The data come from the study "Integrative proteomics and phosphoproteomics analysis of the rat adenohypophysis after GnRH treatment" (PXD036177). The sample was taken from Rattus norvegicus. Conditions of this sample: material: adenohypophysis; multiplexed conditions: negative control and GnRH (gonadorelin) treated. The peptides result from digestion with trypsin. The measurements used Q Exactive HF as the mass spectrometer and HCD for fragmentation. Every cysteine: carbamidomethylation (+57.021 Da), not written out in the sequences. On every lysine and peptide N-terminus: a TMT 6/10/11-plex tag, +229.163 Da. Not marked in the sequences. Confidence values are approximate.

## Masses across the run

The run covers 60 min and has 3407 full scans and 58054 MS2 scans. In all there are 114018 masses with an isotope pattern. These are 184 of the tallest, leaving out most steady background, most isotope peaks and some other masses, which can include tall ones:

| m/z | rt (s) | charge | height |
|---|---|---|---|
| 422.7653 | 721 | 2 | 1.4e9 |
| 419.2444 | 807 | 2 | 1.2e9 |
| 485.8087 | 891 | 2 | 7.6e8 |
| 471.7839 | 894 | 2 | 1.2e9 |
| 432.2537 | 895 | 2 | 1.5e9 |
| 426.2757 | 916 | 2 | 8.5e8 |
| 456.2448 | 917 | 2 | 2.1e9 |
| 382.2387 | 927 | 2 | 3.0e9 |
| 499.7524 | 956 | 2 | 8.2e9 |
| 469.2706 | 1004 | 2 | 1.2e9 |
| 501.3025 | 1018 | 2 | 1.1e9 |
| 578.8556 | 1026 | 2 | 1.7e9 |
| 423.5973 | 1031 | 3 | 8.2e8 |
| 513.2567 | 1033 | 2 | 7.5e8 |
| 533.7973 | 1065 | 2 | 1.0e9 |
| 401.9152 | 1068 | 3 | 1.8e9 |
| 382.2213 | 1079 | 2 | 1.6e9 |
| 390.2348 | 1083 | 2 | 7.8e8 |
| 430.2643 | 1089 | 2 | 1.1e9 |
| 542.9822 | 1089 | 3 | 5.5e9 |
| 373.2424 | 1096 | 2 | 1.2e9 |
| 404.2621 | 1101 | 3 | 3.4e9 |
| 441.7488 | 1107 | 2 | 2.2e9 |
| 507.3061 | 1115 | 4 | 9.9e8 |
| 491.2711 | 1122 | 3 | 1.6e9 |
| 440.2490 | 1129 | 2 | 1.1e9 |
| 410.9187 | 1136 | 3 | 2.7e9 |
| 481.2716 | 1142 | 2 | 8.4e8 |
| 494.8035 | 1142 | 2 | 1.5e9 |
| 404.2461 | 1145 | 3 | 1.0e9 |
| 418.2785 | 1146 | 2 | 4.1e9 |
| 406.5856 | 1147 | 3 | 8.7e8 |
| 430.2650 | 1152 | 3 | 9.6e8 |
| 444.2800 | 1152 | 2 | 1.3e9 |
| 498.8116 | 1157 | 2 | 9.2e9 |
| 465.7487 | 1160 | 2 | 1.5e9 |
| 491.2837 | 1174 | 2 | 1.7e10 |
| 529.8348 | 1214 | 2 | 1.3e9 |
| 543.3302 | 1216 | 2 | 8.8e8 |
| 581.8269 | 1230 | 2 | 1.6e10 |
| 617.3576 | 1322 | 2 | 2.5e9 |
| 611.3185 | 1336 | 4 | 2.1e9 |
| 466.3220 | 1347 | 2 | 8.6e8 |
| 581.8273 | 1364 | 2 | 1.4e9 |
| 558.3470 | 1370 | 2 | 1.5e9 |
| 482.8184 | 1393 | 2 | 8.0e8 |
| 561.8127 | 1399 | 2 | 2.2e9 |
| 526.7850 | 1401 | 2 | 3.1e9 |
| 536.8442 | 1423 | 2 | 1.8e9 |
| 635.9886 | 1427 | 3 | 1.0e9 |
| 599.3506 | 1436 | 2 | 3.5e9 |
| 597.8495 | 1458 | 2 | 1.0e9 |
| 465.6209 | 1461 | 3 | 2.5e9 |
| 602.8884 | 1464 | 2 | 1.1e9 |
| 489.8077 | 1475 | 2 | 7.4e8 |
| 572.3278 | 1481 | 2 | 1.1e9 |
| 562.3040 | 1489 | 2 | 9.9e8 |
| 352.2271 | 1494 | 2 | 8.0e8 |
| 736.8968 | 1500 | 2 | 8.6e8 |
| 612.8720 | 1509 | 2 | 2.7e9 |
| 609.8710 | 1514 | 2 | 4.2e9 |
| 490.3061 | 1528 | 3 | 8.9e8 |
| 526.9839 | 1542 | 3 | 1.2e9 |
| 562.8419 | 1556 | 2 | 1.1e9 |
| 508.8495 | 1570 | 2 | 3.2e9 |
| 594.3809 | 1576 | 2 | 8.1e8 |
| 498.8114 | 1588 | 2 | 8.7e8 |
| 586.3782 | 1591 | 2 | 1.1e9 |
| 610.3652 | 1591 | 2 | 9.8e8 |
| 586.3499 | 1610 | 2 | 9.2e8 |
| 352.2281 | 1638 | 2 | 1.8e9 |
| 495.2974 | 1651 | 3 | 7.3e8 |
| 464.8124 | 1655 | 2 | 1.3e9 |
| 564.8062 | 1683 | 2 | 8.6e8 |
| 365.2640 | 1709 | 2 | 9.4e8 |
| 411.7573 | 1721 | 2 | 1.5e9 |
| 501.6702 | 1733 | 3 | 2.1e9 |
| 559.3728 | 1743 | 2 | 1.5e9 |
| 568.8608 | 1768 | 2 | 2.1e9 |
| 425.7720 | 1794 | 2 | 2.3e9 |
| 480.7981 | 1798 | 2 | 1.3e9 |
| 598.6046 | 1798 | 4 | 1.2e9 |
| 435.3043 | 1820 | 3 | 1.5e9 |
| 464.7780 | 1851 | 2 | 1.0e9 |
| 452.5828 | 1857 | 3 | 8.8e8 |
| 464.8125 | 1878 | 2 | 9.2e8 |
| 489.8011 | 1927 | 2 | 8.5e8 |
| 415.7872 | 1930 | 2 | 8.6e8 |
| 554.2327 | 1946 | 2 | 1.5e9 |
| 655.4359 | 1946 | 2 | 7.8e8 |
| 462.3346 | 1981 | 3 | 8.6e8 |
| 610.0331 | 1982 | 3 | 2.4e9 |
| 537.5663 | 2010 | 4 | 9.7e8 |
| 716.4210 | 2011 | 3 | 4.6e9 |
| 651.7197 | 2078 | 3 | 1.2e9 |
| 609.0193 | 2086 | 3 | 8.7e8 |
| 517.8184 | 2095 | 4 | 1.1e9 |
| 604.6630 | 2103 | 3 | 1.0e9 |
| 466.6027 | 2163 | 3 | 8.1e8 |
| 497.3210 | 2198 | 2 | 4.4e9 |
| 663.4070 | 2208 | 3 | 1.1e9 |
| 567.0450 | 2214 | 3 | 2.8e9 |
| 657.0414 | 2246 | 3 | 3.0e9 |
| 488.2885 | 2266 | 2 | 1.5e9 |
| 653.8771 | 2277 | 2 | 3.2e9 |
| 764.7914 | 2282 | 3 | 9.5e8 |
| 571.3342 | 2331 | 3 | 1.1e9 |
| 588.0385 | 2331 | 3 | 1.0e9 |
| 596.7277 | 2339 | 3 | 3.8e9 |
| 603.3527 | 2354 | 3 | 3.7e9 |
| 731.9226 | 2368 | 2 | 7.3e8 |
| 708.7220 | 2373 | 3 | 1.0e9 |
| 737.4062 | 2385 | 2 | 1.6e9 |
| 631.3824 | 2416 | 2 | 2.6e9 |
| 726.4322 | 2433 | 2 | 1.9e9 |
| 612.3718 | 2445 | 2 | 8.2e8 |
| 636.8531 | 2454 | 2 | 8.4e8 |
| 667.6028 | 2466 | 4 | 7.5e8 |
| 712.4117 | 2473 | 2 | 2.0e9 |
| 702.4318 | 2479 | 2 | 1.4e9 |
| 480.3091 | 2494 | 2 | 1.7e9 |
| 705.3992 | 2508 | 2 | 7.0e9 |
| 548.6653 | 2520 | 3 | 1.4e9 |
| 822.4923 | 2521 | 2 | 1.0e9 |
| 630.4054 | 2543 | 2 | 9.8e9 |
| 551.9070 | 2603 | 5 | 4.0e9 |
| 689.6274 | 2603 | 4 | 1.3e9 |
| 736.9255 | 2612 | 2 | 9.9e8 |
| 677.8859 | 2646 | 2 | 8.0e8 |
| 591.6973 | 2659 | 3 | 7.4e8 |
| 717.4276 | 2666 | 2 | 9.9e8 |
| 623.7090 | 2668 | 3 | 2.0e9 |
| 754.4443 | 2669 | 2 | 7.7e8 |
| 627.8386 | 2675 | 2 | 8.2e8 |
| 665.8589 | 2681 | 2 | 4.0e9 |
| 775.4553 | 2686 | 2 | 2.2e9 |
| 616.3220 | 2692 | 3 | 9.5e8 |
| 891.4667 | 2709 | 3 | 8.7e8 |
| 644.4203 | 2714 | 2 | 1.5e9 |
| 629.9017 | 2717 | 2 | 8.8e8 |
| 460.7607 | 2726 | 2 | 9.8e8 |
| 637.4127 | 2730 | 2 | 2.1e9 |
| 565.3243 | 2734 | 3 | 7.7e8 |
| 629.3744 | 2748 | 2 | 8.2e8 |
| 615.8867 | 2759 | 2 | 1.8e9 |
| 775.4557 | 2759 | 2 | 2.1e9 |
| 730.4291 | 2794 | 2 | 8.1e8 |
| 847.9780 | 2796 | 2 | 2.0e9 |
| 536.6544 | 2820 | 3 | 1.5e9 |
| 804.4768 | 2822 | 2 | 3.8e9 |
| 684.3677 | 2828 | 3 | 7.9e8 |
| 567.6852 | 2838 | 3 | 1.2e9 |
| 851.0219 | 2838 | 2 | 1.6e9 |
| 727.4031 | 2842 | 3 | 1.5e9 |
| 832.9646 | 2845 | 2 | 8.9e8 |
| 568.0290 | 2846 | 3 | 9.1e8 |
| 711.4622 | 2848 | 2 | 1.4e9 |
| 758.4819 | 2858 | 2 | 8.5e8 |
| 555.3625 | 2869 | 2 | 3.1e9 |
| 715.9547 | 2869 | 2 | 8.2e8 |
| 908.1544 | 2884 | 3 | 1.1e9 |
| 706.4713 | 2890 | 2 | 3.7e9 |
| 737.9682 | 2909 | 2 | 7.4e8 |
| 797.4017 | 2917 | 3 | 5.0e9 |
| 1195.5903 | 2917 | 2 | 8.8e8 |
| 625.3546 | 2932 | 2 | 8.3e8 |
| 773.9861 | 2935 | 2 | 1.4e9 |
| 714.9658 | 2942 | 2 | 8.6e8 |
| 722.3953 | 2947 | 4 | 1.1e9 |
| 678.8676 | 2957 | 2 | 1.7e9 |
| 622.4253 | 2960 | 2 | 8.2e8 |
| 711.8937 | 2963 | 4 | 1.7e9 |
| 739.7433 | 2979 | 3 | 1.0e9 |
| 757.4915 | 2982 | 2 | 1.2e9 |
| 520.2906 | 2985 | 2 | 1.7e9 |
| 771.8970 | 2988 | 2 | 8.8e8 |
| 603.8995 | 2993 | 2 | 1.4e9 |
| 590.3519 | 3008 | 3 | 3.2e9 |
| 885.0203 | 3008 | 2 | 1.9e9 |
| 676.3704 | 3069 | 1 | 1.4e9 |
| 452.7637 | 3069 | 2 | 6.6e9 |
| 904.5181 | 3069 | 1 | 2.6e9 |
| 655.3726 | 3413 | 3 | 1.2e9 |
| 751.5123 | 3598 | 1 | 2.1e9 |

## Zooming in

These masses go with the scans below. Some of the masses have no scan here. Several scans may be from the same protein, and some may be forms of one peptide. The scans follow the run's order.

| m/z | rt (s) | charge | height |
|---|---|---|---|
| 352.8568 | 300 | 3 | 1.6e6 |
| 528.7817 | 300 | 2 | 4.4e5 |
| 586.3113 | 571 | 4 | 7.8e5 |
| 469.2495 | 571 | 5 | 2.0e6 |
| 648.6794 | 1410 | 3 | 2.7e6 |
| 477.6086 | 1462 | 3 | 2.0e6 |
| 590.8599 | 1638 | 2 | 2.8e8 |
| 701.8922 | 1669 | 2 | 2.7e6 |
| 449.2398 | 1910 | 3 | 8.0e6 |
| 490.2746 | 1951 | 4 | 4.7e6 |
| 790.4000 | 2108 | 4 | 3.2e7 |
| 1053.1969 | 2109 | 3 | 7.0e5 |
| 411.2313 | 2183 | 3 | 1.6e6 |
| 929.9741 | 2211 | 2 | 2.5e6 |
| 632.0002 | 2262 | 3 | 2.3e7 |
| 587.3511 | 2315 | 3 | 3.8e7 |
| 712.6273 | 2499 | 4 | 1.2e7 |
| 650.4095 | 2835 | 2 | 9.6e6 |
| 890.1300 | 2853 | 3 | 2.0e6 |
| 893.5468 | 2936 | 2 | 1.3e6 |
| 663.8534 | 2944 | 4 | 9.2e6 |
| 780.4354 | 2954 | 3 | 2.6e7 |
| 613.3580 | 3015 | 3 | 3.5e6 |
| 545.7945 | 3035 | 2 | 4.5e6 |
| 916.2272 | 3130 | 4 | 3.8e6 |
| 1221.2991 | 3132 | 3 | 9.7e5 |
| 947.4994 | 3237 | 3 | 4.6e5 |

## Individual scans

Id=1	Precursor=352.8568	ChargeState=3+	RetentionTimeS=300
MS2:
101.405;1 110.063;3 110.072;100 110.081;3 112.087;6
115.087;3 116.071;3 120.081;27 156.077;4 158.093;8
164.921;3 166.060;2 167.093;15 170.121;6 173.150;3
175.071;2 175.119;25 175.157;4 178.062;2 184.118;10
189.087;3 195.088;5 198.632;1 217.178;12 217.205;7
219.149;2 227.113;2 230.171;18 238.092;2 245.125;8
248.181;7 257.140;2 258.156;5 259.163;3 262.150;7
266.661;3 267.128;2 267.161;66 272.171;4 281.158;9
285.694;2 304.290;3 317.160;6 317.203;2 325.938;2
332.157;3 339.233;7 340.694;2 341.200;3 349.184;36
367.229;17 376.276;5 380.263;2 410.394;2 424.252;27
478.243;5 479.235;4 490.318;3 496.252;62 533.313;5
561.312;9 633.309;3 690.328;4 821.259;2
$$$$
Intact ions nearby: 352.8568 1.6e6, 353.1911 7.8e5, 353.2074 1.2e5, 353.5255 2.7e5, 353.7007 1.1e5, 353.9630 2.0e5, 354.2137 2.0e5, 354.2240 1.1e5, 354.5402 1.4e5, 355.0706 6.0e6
Candidates, best first:
1) HGHFSSR (secure, 99%)
Protein: Unconventional myosin-Id (Myo1d, Q63357)
Explained peaks:
110.072  immonium H
112.087  immonium R-NH3
120.081  immonium F
158.093  y1-NH3
167.093  GH-CO internal
175.071  SS internal
175.119  y1
184.118  b1++
195.088  GH internal
230.171  intact tag
245.125  y2-NH3
262.150  y2
281.158  b3++
317.160  y5++
332.157  y3-NH3
339.233  a1
349.184  y3
367.229  b1
424.252  b2
478.243  y4-H2O
496.252  y4
533.313  a3
561.312  b3
633.309  y5
690.328  y6

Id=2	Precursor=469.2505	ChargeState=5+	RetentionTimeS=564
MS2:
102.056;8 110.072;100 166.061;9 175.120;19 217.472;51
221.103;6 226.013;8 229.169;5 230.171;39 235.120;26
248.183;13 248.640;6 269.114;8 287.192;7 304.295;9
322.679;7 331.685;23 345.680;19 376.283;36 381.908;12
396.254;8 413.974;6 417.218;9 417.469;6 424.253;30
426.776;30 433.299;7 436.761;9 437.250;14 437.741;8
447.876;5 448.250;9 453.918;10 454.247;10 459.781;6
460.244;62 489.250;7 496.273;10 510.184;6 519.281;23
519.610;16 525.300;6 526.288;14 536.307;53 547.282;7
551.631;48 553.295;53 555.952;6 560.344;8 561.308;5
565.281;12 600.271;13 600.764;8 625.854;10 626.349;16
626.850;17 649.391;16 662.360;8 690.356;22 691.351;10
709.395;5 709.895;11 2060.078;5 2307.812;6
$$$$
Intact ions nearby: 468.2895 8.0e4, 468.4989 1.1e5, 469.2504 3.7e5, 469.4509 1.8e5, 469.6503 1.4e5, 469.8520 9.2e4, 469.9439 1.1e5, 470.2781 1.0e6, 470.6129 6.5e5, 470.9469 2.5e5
Candidates, best first:
1) GHEHPHCDKHLCK (secure, 99%)
Protein: Histidine-rich glycoprotein (Hrg, Q99PS8)
Explained peaks:
102.056  immonium E
110.072  immonium H
230.171  intact tag
235.120  HP internal
287.192  b1
345.680  b4++
381.908  y5+++
396.254  a2
424.253  b2
519.281  y8+++
525.300  a3
536.307  y2
551.631  y9+++
553.295  b3
565.281  b10+++
600.271  b8++
649.391  y3
662.360  a4
690.356  b4
709.895  y7++

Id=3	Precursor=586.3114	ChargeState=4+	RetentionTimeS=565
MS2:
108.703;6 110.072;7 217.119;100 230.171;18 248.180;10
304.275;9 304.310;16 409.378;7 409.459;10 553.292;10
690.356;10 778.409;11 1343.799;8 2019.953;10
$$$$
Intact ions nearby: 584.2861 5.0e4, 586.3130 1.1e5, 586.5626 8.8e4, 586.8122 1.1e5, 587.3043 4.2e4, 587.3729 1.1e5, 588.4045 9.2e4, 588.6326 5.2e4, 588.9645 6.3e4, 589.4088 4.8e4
Candidates, best first:
1) GHEHPHCDKHLCK (probable, 90%)
Protein: Histidine-rich glycoprotein (Hrg, Q99PS8)
Explained peaks:
110.072  immonium H
230.171  intact tag
553.292  b3
690.356  b4
778.409  y8++

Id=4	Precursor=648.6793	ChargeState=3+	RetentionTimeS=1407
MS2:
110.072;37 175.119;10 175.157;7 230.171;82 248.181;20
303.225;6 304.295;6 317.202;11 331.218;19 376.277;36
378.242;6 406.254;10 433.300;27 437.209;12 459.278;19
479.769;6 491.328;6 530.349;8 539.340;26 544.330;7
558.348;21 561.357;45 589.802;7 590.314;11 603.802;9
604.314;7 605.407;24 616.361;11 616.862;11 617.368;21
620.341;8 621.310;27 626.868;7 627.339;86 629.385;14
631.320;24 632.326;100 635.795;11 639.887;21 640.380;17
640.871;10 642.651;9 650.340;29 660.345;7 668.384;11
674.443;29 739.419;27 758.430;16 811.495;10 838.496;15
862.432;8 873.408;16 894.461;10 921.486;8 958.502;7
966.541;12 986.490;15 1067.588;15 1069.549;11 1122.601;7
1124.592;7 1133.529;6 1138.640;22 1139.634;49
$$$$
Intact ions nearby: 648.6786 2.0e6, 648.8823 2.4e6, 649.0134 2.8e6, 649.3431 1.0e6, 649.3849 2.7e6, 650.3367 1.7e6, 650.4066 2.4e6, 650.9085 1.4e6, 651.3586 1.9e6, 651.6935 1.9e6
Candidates, best first:
1) SPNCQGLM[Oxidation]HLQGK (secure, 99%)
Protein: WD repeat-containing protein 82 (Wdr82, M0R565)
Explained peaks:
110.072  immonium H
230.171  intact tag
317.202  b1
376.277  y1
406.254  y5++
433.300  y2
479.769  y6++
544.330  y3-NH3
561.357  y3
620.341  y9-NH3++
635.795  b9++
674.443  y4
811.495  y5
873.408  b6
958.502  a7
986.490  b7
1133.529  b8

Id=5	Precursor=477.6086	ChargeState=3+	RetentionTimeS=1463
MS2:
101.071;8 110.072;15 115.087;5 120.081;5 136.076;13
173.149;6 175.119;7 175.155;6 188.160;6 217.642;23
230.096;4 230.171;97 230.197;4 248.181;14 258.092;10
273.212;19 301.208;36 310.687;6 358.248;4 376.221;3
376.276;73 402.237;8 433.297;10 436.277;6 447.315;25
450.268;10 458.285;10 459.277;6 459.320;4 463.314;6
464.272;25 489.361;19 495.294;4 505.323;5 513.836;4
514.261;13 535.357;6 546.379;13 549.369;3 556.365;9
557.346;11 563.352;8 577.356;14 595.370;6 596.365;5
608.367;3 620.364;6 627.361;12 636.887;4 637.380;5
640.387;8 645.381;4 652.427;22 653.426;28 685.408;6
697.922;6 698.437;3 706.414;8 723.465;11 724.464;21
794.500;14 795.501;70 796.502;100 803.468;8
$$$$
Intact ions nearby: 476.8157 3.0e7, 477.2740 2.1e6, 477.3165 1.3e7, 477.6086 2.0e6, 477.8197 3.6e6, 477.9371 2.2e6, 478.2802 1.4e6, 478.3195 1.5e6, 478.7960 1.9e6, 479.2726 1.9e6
Candidates, best first:
1) M[Oxidation]HLPCVAK via the M+1 peak (secure, 98%)
Protein: Non-structural maintenance of chromosomes element 1 homolog (Nsmce1, Q499U6)
Explained peaks:
110.072  immonium H
230.171  intact tag
376.276  y1
402.237  y5++
447.315  y2
450.268  y6-NH3++
514.261  b2
546.379  y3
563.352  b3-CH4SO
706.414  y4
803.468  y5

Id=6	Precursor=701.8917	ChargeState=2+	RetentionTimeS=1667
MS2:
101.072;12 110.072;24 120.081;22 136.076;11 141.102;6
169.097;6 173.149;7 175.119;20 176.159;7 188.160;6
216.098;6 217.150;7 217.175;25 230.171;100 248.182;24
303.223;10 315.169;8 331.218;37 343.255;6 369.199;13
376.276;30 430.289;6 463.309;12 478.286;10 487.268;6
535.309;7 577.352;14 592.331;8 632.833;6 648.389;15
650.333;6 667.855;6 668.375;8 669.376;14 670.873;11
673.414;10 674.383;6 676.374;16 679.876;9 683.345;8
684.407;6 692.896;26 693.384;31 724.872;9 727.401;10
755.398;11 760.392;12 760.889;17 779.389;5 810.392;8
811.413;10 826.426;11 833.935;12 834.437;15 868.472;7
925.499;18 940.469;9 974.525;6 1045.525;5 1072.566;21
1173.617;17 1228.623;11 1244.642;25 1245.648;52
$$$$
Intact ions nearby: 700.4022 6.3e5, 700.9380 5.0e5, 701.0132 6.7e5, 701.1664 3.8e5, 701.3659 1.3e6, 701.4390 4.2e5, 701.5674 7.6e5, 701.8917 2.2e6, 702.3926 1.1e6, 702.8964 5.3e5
Candidates, best first:
1) TFGGYANSK (secure, 99%)
Protein: WD repeat-containing protein 82 (Wdr82, M0R565)
Explained peaks:
120.081  immonium F
136.076  immonium Y
230.171  intact tag
303.223  a1
331.218  b1
376.276  y1
463.309  y2
478.286  b2
535.309  b3
577.352  y3
592.331  b4
648.389  y4
692.896  prec-H2O++
693.384  prec-NH3++
727.401  a5
755.398  b5
826.426  b6
868.472  y6
925.499  y7
940.469  b7
1072.566  y8

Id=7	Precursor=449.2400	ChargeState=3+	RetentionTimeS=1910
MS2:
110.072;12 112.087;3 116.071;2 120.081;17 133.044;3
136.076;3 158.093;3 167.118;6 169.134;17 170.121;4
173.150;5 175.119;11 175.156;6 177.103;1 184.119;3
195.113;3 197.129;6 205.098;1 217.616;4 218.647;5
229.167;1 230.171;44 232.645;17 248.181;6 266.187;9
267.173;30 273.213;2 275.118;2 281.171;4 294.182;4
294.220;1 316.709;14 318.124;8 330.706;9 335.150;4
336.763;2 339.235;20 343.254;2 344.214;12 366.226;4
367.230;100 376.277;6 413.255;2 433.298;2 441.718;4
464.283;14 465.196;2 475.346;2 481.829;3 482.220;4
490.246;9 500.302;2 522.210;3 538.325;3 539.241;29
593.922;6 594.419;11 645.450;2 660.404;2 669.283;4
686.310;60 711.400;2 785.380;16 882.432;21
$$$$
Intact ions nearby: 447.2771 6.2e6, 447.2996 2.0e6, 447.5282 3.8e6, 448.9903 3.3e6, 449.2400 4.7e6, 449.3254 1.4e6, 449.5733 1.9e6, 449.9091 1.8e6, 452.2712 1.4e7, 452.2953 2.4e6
Candidates, best first:
1) HPPVFGFCR (secure, 99%)
Protein: a variant or close relative of Histidine-rich glycoprotein (Hrg, Q99PS8)
Explained peaks:
110.072  immonium H
112.087  immonium R-NH3
120.081  immonium F
133.044  immonium C(cam)
158.093  y1-NH3
167.118  PP-CO internal
169.134  PV-CO internal
175.119  y1
177.103  FG-CO internal
184.119  b1++
195.113  PP internal
197.129  PV internal
205.098  FG internal
230.171  intact tag
232.645  b2++
281.171  b3++
294.182  PPV internal
318.124  y2-NH3
330.706  b4++
335.150  y2
339.235  a1
367.230  b1
441.718  y7++
464.283  b2
465.196  y3-NH3
482.220  y3
490.246  y8++
522.210  y4-NH3
539.241  y4
660.404  b4
669.283  y5-NH3
686.310  y5
785.380  y6
882.432  y7

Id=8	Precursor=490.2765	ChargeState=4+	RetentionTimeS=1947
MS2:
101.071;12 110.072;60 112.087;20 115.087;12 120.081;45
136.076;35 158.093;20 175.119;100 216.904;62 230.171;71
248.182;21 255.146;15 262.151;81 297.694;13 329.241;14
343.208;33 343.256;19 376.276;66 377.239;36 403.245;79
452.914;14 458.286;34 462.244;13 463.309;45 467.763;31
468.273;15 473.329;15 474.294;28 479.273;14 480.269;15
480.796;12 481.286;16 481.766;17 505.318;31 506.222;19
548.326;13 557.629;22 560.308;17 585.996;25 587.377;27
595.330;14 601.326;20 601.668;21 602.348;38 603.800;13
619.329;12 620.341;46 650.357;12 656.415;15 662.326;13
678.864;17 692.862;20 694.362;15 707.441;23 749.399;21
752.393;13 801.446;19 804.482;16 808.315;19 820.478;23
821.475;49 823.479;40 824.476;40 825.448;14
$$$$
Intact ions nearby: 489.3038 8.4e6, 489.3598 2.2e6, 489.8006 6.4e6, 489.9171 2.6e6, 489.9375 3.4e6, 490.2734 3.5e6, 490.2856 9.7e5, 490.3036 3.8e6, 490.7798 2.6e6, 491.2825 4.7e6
Candidates, best first: not identified

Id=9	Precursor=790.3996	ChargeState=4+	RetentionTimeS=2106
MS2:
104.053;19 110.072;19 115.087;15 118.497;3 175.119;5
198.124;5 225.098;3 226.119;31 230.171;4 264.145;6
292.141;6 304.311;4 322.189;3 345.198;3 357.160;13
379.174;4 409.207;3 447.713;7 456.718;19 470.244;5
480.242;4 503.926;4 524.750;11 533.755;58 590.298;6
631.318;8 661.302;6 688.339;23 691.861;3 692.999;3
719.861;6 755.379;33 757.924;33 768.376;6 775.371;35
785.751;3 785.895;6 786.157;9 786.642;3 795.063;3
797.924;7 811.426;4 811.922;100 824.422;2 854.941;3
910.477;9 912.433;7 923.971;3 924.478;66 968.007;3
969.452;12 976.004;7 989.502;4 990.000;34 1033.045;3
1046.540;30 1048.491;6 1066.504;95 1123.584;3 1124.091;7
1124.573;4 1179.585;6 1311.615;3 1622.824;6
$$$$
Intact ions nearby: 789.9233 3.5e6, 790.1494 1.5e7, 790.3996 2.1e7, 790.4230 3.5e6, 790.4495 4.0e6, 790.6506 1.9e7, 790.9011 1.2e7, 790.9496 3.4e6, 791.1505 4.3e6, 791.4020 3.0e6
Candidates, best first:
1) DNSDRPPLQEGALPQMLPGHSGPSGTNR via the M+1 peak (secure, 99%)
Protein: Histidine-rich glycoprotein (Hrg, Q99PS8)
Explained peaks:
104.053  immonium M
110.072  immonium H
175.119  y1
198.124  PQ-CO internal
225.098  HS internal
226.119  PQ internal
230.171  intact tag
292.141  PGH internal
345.198  b1
357.160  PQM internal
379.174  PGHS internal
409.207  b5++
447.713  y9-H2O++
456.718  y9++
470.244  LPQM internal
524.750  y11-H2O++
533.755  y11++
590.298  y12++
631.318  y6
661.302  b4
688.339  y7
719.861  b11++
755.379  b12++
768.376  y15++
775.371  y8
785.895  prec-NH3++++
811.922  b13++
912.433  y9
924.478  b15++
969.452  y10
990.000  b16++
1046.540  b17++
1048.491  y11-H2O
1066.504  y11
1123.584  b19++
1124.091  b19++ M+1
1179.585  y12
1622.824  b13

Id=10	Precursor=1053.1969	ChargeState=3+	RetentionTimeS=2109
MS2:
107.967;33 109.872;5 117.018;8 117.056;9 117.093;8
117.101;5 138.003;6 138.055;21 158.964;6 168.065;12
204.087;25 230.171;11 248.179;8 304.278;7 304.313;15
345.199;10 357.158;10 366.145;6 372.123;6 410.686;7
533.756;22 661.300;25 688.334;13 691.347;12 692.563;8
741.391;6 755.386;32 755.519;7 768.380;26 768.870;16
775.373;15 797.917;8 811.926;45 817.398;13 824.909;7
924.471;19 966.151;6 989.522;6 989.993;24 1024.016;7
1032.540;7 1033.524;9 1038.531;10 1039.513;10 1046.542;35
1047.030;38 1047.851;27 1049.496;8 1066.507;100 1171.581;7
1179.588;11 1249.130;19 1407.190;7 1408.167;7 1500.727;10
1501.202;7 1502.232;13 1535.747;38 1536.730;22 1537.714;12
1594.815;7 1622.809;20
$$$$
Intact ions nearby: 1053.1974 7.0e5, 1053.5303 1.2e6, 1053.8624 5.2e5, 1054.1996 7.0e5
Candidates, best first:
1) DNSDRPPLQEGALPQMLPGHSGPSGTNR (probable, 90%)
Protein: Histidine-rich glycoprotein (Hrg, Q99PS8)
Explained peaks:
230.171  intact tag
345.199  b1
357.158  PQM internal
533.756  y11++
661.300  b4
688.334  y7
691.347  b10++
755.386  b12++
768.380  y15++
775.373  y8
811.926  b13++
817.398  b5
824.909  y16++
924.471  b15++
989.993  b16++
1046.542  b17++
1049.496  y11-NH3
1066.507  y11
1179.588  y12
1249.130  y24++
1407.190  y27++
1535.747  y15
1622.809  b13

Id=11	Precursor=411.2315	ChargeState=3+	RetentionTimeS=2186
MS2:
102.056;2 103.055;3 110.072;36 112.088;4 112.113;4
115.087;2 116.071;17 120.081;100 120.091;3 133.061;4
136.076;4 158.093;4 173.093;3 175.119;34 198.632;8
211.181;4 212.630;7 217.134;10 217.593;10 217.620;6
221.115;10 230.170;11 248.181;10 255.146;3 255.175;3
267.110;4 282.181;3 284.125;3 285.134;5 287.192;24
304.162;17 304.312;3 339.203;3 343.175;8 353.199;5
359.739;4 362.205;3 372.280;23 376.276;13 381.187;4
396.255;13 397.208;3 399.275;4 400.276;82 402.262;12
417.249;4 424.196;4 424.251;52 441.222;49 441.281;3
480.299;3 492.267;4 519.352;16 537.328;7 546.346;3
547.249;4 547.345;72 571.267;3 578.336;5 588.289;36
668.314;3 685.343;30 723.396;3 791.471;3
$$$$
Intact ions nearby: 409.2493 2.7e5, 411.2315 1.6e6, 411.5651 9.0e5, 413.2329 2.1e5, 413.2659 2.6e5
Candidates, best first:
1) GLFPFHQ[Deamidated]R (secure, 99%)
Protein: Histidine-rich glycoprotein (Hrg, Q99PS8)
Explained peaks:
110.072  immonium H
112.088  immonium R-NH3
120.081  immonium F
158.093  y1-NH3
175.119  y1
221.115  y3++
230.170  intact tag
267.110  HQ[Deamidated] internal
285.134  FH internal
287.192  b1
304.162  y2
343.175  y5++
372.280  a2
400.276  b2
424.196  y3-NH3
441.222  y3
519.352  a3
547.345  b3
571.267  y4-NH3
588.289  y4
668.314  y5-NH3
685.343  y5
791.471  b5

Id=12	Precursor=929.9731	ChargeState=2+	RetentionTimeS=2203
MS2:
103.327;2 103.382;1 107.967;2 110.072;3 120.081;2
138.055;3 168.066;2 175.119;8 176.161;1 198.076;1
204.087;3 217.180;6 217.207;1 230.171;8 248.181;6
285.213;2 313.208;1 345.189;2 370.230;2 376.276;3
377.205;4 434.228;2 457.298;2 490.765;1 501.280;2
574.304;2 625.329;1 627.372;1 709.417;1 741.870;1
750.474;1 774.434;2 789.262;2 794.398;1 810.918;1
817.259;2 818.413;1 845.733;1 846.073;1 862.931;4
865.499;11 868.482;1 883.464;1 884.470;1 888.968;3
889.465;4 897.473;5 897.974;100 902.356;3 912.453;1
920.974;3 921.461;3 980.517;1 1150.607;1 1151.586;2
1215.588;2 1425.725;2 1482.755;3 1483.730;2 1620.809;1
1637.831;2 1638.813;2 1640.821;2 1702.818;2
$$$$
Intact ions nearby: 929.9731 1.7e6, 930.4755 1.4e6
Candidates, best first:
1) M[Oxidation]GPLGLDHMASSIER (probable, 90%)
Protein: Heterogeneous nuclear ribonucleoprotein M (Hnrnpm, Q62826)
Explained peaks:
110.072  immonium H
175.119  y1
230.171  intact tag
370.230  b2-CH4SO
377.205  b1
434.228  b2
741.870  y14++
750.474  b6-CH4SO
865.499  b7-CH4SO
897.974  prec-CH4SO++
912.453  y8-H2O
920.974  prec-H2O++
921.461  prec-NH3++
1215.588  y11
1425.725  y13
1482.755  y14

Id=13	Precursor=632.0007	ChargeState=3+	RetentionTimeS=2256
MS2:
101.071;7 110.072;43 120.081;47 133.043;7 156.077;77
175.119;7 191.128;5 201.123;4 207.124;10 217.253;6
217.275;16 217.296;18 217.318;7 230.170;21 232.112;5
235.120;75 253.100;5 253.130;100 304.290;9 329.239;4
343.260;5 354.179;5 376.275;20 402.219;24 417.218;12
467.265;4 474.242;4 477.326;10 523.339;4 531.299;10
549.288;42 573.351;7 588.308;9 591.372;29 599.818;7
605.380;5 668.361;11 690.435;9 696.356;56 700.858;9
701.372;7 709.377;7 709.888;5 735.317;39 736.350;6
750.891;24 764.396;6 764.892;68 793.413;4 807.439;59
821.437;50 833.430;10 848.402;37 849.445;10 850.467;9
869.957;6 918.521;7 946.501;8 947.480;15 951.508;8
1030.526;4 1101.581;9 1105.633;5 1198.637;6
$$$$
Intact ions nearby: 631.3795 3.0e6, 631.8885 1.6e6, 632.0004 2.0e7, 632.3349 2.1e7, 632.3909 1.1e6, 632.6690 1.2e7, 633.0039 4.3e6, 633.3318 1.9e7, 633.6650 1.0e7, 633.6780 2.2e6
Candidates, best first:
1) GDFFPPERPQQLPH (secure, 99%)
Protein: Heterogeneous nuclear ribonucleoprotein M (Hnrnpm, Q62826)
Explained peaks:
101.071  immonium Q
110.072  immonium H
120.081  immonium F
156.077  y1
230.170  intact tag
235.120  y2-H2O
253.130  y2
354.179  PQQ internal
402.219  b2
467.265  PQQL internal
549.288  b3
588.308  b8++
599.818  y10++
668.361  a4
696.356  b4
700.858  b10++
764.892  b11++
793.413  b5
821.437  b12++
869.957  b13++
1101.581  y9
1198.637  y10

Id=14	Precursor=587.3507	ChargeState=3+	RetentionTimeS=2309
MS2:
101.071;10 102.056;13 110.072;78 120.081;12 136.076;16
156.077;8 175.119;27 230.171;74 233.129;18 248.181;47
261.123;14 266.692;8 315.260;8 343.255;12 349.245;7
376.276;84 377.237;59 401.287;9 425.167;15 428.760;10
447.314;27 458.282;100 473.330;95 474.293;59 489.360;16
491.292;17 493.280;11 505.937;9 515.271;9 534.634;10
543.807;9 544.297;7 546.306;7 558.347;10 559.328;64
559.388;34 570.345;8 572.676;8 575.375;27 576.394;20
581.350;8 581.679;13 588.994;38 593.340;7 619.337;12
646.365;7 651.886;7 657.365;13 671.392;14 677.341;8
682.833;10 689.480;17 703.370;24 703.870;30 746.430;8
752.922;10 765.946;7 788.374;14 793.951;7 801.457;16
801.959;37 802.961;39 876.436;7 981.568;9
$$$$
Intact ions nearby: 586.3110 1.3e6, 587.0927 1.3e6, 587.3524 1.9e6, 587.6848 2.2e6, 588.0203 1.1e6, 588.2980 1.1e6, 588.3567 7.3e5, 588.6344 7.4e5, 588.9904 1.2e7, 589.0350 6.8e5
Candidates, best first:
1) LDRLEETVQAK (secure, 99%)
Protein: Coronin-1A (Coro1a, Q91ZN1)
Explained peaks:
101.071  immonium Q
102.056  immonium E
230.171  intact tag
315.260  a1
343.255  b1
376.276  y1
428.760  b5++
447.314  y2
458.282  b2
493.280  b6++
543.807  b7++
558.347  y3-NH3
575.375  y3
581.350  prec-H2O+++
581.679  prec-NH3+++
593.340  b8++
651.886  y9++
657.365  b9++

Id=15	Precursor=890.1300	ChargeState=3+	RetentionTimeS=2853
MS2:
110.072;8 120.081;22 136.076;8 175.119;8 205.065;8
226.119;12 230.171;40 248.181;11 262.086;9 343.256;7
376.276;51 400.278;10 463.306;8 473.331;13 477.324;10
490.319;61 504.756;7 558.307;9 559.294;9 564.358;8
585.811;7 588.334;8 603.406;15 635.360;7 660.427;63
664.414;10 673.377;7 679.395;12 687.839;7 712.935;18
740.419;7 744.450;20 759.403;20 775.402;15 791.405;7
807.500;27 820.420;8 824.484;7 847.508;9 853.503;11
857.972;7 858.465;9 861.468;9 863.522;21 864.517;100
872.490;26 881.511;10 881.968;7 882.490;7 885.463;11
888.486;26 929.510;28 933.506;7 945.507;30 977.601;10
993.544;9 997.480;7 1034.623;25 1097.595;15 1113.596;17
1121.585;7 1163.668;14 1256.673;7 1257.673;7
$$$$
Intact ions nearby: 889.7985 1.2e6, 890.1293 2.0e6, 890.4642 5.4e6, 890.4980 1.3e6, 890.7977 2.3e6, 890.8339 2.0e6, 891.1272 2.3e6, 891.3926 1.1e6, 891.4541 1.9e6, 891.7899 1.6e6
Candidates, best first:
1) GIGM[Oxidation]GNLGPAGM[Oxidation]GMEGIGFGINK (favoured, 80%)
2) GIGM[Oxidation]GNLGPAGMGM[Oxidation]EGIGFGINK (outside chance, 15%)
The fragments leave the site open.
Protein: Heterogeneous nuclear ribonucleoprotein M (Hnrnpm, Q62826)
Explained peaks, assuming the first:
120.081  immonium F
205.065  GM[Oxidation] internal
226.119  GPA internal
230.171  intact tag
262.086  GM[Oxidation]G internal
376.276  y1
400.278  b2
490.319  y2
603.406  y3
660.427  y4
775.402  b6
807.500  y5
824.484  b7-CH4SO
864.517  y6
881.511  b8-CH4SO
888.486  b7
945.507  b8
977.601  y7
1034.623  y8
1113.596  b10
1163.668  y9

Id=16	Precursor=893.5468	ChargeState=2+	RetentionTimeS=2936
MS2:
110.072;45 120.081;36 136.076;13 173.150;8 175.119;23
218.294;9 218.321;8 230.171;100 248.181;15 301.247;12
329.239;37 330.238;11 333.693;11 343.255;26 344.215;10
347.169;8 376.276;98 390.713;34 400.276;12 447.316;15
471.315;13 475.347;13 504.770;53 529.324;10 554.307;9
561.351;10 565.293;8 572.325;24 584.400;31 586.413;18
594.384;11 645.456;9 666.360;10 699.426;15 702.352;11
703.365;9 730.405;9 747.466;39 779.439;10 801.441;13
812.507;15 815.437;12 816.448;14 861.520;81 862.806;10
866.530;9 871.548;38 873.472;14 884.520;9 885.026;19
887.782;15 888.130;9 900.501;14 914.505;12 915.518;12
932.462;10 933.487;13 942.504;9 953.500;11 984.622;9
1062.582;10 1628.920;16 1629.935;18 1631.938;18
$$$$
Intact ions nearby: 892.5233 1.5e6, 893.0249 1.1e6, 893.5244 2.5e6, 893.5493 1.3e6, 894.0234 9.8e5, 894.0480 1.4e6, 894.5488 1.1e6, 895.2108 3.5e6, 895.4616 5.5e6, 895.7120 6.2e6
Candidates, best first:
1) NLDASAVIQGLVK (secure, 99%)
Protein: WD repeat-containing protein 75 (Wdr75, A6INT4)
Explained peaks:
230.171  intact tag
344.215  b1
376.276  y1
475.347  y2
554.307  b3-H2O
572.325  b3
645.456  y4
730.405  b5
801.441  b6
885.026  prec-NH3++
900.501  b7

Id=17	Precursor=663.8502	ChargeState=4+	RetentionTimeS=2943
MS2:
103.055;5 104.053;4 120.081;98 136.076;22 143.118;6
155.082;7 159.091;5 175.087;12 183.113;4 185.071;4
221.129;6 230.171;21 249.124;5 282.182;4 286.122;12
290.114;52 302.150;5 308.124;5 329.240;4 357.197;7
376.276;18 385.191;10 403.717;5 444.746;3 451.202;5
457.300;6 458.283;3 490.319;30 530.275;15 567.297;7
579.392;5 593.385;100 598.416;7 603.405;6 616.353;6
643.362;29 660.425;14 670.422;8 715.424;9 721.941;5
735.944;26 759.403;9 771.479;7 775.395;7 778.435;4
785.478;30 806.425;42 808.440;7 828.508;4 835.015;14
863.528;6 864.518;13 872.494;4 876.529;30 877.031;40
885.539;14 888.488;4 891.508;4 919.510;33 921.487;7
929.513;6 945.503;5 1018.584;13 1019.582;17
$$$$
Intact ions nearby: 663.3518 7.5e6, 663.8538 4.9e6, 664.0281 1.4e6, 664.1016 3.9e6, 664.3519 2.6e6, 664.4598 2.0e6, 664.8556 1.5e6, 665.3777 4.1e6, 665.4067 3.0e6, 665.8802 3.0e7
Candidates, best first:
1) GIGM[Oxidation]GNLGPAGMGMEGIGFGINK (favoured, 70%)
2) GIGMGNLGPAGM[Oxidation]GMEGIGFGINK (outside chance, 10%)
3) GIGMGNLGPAGMGM[Oxidation]EGIGFGINK (outside chance, 10%)
The fragments leave the site open.
Protein: Heterogeneous nuclear ribonucleoprotein M (Hnrnpm, Q62826)
Explained peaks, assuming the first:
104.053  immonium M
120.081  immonium F
230.171  intact tag
376.276  y1
457.300  b3
490.319  y2
603.405  y3
660.425  y4
775.395  b6
864.518  y6
888.488  b7
945.503  b8

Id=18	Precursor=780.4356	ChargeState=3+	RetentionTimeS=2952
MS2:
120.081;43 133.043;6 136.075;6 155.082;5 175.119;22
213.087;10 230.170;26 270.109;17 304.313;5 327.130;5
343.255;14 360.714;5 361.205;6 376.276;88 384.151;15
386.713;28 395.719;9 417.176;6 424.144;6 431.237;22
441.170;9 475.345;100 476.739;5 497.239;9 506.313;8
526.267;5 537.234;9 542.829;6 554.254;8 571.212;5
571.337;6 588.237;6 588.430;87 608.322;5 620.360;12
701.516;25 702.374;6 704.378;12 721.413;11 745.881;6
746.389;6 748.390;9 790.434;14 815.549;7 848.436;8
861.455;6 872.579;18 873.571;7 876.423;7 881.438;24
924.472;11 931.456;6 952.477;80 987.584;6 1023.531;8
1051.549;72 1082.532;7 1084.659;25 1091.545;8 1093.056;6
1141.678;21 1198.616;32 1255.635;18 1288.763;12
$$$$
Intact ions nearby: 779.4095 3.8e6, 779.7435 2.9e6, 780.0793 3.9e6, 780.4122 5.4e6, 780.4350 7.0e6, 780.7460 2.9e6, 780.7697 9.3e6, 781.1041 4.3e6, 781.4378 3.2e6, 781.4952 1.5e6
Candidates, best first:
1) LYNTCAVFGPDGNLLVK (secure, 99%)
Protein: Omega-amidase NIT2 (Nit2, Q497B0)
Explained peaks:
120.081  immonium F
133.043  immonium C(cam)
136.075  immonium Y
155.082  GP internal
213.087  PD internal
230.170  intact tag
270.109  GPD internal
327.130  GPDG internal
343.255  b1
376.276  y1
384.151  PDGN internal
417.176  FGPD internal
475.345  y2
497.239  PDGNL internal
506.313  b2
542.829  y8++
571.337  y9++
588.430  y3
620.360  b3
701.516  y4
704.378  b4-NH3
721.413  b4
815.549  y5
872.579  y6
881.438  b5
952.477  b6
1051.549  b7
1084.659  y8
1141.678  y9
1198.616  b8
1255.635  b9

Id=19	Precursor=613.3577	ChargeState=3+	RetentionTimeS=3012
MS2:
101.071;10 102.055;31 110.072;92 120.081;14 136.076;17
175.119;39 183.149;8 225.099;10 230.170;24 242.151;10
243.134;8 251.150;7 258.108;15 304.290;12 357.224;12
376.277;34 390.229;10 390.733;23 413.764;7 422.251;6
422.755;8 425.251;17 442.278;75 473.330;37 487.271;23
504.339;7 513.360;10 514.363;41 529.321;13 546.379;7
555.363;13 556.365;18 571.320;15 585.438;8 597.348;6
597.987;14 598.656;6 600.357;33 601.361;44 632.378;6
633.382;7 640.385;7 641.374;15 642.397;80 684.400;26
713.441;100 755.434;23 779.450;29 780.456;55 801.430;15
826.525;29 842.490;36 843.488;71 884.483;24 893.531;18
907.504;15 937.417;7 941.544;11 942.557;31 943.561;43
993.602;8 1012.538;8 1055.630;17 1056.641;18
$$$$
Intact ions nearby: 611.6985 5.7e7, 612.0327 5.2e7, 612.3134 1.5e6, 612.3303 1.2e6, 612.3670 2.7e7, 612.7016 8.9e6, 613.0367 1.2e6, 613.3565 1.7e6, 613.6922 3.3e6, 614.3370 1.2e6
Candidates, best first:
1) ELGLALQEALEPAVR (secure, 99%)
Protein: Exosome complex component MTR3 (Exosc6, D3ZW38)
Explained peaks:
101.071  immonium Q
102.055  immonium E
175.119  y1
230.170  intact tag
242.151  GLA internal
425.251  y4-NH3
442.278  y4
529.321  b3
571.320  y5
642.397  b4
684.400  y6
713.441  b5
755.434  y7
826.525  b6
884.483  y8
1012.538  y9

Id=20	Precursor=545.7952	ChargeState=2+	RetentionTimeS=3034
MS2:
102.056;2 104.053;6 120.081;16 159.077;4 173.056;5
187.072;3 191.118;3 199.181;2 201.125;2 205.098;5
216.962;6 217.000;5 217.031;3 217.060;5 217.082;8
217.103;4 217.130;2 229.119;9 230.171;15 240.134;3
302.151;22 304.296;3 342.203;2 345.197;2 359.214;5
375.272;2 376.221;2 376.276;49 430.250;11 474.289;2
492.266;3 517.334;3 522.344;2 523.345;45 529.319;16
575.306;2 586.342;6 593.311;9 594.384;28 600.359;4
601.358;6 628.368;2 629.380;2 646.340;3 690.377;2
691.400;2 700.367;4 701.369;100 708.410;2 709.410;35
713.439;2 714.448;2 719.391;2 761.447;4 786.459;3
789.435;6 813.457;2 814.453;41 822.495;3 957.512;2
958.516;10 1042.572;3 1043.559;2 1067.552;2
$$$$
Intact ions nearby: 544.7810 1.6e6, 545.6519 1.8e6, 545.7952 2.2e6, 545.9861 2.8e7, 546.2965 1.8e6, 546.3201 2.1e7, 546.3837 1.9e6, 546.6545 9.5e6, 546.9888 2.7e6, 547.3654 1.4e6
Candidates, best first:
1) DFTPVPW (favoured, 75%)
Protein: Protein phosphatase methylesterase 1 (Ppme1, Q4FZT2), if the peptide is right
Explained peaks:
120.081  immonium F
205.098  y1
230.171  intact tag
302.151  y2
345.197  b1
492.266  b2
575.306  b3-H2O
593.311  b3
789.435  b5

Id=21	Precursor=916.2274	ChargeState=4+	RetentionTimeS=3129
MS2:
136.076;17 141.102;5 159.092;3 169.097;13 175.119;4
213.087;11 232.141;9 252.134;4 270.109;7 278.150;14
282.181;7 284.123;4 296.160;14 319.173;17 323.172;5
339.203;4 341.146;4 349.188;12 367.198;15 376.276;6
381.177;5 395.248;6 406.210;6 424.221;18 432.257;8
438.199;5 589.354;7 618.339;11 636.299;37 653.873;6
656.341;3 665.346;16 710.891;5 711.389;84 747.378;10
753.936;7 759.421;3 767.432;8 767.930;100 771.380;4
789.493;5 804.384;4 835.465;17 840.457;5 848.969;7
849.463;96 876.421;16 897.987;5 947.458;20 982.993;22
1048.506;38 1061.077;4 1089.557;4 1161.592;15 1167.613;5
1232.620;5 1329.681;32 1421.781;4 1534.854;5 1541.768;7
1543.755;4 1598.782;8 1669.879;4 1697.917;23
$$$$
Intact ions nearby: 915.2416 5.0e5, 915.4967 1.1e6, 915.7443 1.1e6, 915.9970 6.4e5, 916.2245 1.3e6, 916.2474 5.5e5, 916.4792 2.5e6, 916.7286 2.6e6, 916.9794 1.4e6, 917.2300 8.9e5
Candidates, best first:
1) KSDLFQEDLYPPTAGPDPALTAEEWLSGR (secure, 99%)
Protein: Coronin-1A (Coro1a, Q91ZN1)
Explained peaks:
136.076  immonium Y
141.102  PA-CO internal
159.092  immonium W
169.097  PA internal
175.119  y1
213.087  PD internal
232.141  y2
270.109  GPD internal
278.150  PPT-H2O internal
282.181  PAL internal
284.123  DPA internal
296.160  PPT internal
319.173  y3
341.146  AGPD internal
367.198  PPTA internal
381.177  PDPA internal
395.248  b3++
424.221  PPTAG internal
432.257  y4
589.354  b6++
618.339  y5
653.873  b7++
656.341  y12-H2O++
665.346  y12++
711.389  b8++
747.378  y6
759.421  b9-NH3++
767.930  b9++
771.380  y14++
789.493  b3
840.457  b10-H2O++
849.463  b10++
876.421  y7
897.987  b11++
947.458  y8
982.993  y19++
1048.506  y9
1061.077  b15++
1161.592  y10
1232.620  y11
1329.681  y12
1421.781  b8
1534.854  b9
1541.768  y14
1598.782  y15
1697.917  b10

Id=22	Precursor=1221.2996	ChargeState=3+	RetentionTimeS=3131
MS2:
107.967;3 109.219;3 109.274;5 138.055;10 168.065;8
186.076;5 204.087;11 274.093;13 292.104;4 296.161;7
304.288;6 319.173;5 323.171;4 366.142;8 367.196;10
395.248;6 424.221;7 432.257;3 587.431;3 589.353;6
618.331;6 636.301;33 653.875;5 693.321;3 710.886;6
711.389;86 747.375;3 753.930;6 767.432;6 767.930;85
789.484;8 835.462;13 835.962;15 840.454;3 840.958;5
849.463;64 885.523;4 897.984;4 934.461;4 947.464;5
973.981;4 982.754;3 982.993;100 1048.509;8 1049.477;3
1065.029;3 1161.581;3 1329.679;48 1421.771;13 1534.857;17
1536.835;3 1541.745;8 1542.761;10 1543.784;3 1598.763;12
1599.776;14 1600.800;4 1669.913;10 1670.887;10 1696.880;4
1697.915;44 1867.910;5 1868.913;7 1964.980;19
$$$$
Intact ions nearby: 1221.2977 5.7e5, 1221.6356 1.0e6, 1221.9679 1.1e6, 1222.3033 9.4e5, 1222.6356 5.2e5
The same neutral mass as scan 21, at another charge and at about the same time. The peaks in common include that scan's y6, y8, y9, y10, y12, y14, y15 and y19++.
Candidates, best first:
1) KSDLFQEDLYPPTAGPDPALTAEEWLSGR (secure, 99%)
Protein: Coronin-1A (Coro1a, Q91ZN1)
Explained peaks:
296.161  PPT internal
319.173  y3
367.196  PPTA internal
395.248  b3++
424.221  PPTAG internal
432.257  y4
587.431  b1
589.353  b6++
618.331  y5
653.875  b7++
711.389  b8++
747.375  y6
767.930  b9++
789.484  b3
840.454  b10-H2O++
840.958  b10-NH3++
849.463  b10++
897.984  b11++
934.461  y18++
947.464  y8
973.981  y19-H2O++
982.993  y19++
1048.509  y9
1161.581  y10
1329.679  y12
1421.771  b8
1534.857  b9
1541.745  y14
1542.761  y14 M+1
1598.763  y15
1599.776  y15 M+1
1669.913  a10
1697.915  b10
1867.910  y18
1868.913  y18 M+1
1964.980  y19

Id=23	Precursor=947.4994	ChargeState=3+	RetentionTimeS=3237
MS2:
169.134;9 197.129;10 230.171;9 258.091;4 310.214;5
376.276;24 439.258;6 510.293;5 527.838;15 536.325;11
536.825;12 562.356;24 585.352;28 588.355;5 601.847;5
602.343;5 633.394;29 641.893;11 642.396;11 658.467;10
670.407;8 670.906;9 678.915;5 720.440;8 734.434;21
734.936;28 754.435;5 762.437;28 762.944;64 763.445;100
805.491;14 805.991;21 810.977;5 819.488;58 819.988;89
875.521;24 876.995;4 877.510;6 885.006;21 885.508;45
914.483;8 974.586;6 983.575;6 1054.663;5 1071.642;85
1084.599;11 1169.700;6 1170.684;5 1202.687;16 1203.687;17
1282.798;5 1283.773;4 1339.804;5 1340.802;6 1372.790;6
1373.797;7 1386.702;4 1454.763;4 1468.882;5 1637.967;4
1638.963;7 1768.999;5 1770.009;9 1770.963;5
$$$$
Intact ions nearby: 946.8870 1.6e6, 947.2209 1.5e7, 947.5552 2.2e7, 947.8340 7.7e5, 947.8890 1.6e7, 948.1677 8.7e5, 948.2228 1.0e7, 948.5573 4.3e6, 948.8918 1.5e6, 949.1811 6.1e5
Candidates, best first:
1) TGLSPDNPFLDPCLPVGLTDVVER (uncertain, 45%)
2) SHNYETHYAESVKGRFTISR (outside chance, 5%)
More than one peptide fits the precursor and some of the fragments.
Protein: Ectonucleoside triphosphate diphosphohydrolase 7 (Entpd7, D3ZNB5), if the peptide is right
Explained peaks, assuming the first:
230.171  intact tag
588.355  b4
914.483  b7
1084.599  y10
1386.702  b11
1454.763  y13
Further peaks fit a co-eluting peptide: AKPALDDLGQGLMPVLEAWK (3+, m/z 947.22): y1 376.276, y2 562.356, y3 633.394, b2 658.467, y4 762.437, y5 875.521, y6 974.586, b6 1054.663, y7 1071.642, b7 1169.700, y8 1202.687, b9 1339.804, y10 1372.790, b12 1637.967, b13 1768.999

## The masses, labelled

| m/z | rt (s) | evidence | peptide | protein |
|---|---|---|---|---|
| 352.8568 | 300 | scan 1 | HGHFSSR | Myo1d |
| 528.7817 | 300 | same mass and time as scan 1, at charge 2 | HGHFSSR | Myo1d |
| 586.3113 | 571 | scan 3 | GHEHPHCDKHLCK | Hrg |
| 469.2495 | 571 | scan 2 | GHEHPHCDKHLCK | Hrg |
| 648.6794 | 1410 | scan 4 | SPNCQGLM[Oxidation]HLQGK | Wdr82 |
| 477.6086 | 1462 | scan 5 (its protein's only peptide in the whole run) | M[Oxidation]HLPCVAK via the M+1 peak | Nsmce1 (rests on one peptide) |
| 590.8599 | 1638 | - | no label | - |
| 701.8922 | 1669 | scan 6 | TFGGYANSK | Wdr82 |
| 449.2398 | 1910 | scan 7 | HPPVFGFCR | a variant or close relative of Hrg |
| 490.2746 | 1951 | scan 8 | no label | - |
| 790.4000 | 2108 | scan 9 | DNSDRPPLQEGALPQMLPGHSGPSGTNR via the M+1 peak | Hrg |
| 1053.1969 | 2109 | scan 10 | DNSDRPPLQEGALPQMLPGHSGPSGTNR | Hrg |
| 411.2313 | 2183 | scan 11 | GLFPFHQ[Deamidated]R | Hrg |
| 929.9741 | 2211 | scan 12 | M[Oxidation]GPLGLDHMASSIER | Hnrnpm |
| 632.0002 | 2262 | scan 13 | GDFFPPERPQQLPH | Hnrnpm |
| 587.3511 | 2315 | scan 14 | LDRLEETVQAK | Coro1a |
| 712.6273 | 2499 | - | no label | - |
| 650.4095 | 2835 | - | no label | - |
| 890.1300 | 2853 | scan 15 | GIGM[Oxidation]GNLGPAGM[Oxidation]GMEGIGFGINK (site uncertain) | Hnrnpm |
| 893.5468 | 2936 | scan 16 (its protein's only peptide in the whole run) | NLDASAVIQGLVK | Wdr75 (rests on one peptide) |
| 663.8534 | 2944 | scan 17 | GIGM[Oxidation]GNLGPAGMGMEGIGFGINK (site uncertain) | Hnrnpm |
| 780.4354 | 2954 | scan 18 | LYNTCAVFGPDGNLLVK | Nit2 |
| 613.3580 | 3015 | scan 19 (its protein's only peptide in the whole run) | ELGLALQEALEPAVR | Exosc6 (rests on one peptide) |
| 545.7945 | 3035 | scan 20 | DFTPVPW (uncertain) | Ppme1, if the peptide is right |
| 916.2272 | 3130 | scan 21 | KSDLFQEDLYPPTAGPDPALTAEEWLSGR | Coro1a |
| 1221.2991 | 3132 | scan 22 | KSDLFQEDLYPPTAGPDPALTAEEWLSGR | Coro1a |
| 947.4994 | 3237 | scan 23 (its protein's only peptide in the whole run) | TGLSPDNPFLDPCLPVGLTDVVER (only a guess) | Entpd7, if the peptide is right (rests on one peptide) |

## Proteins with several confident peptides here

- Scans 2, 3, 7, 9, 10 and 11: 4 peptides of Histidine-rich glycoprotein (Hrg, Q99PS8) or of its close relatives.
- Scans 4 and 6: 2 peptides of WD repeat-containing protein 82 (Wdr82, M0R565). These scans cover residues 138-150 and 231-239 of its 314 residues.
- Scans 12, 13, 15 and 17: 3 peptides of Heterogeneous nuclear ribonucleoprotein M (Hnrnpm, Q62826). These scans cover residues 246-259, 283-305 and 417-431 of its 690 residues.
- Scans 14, 21 and 22: 2 peptides of Coronin-1A (Coro1a, Q91ZN1). These scans cover residues 355-383 and 451-461 of its 461 residues.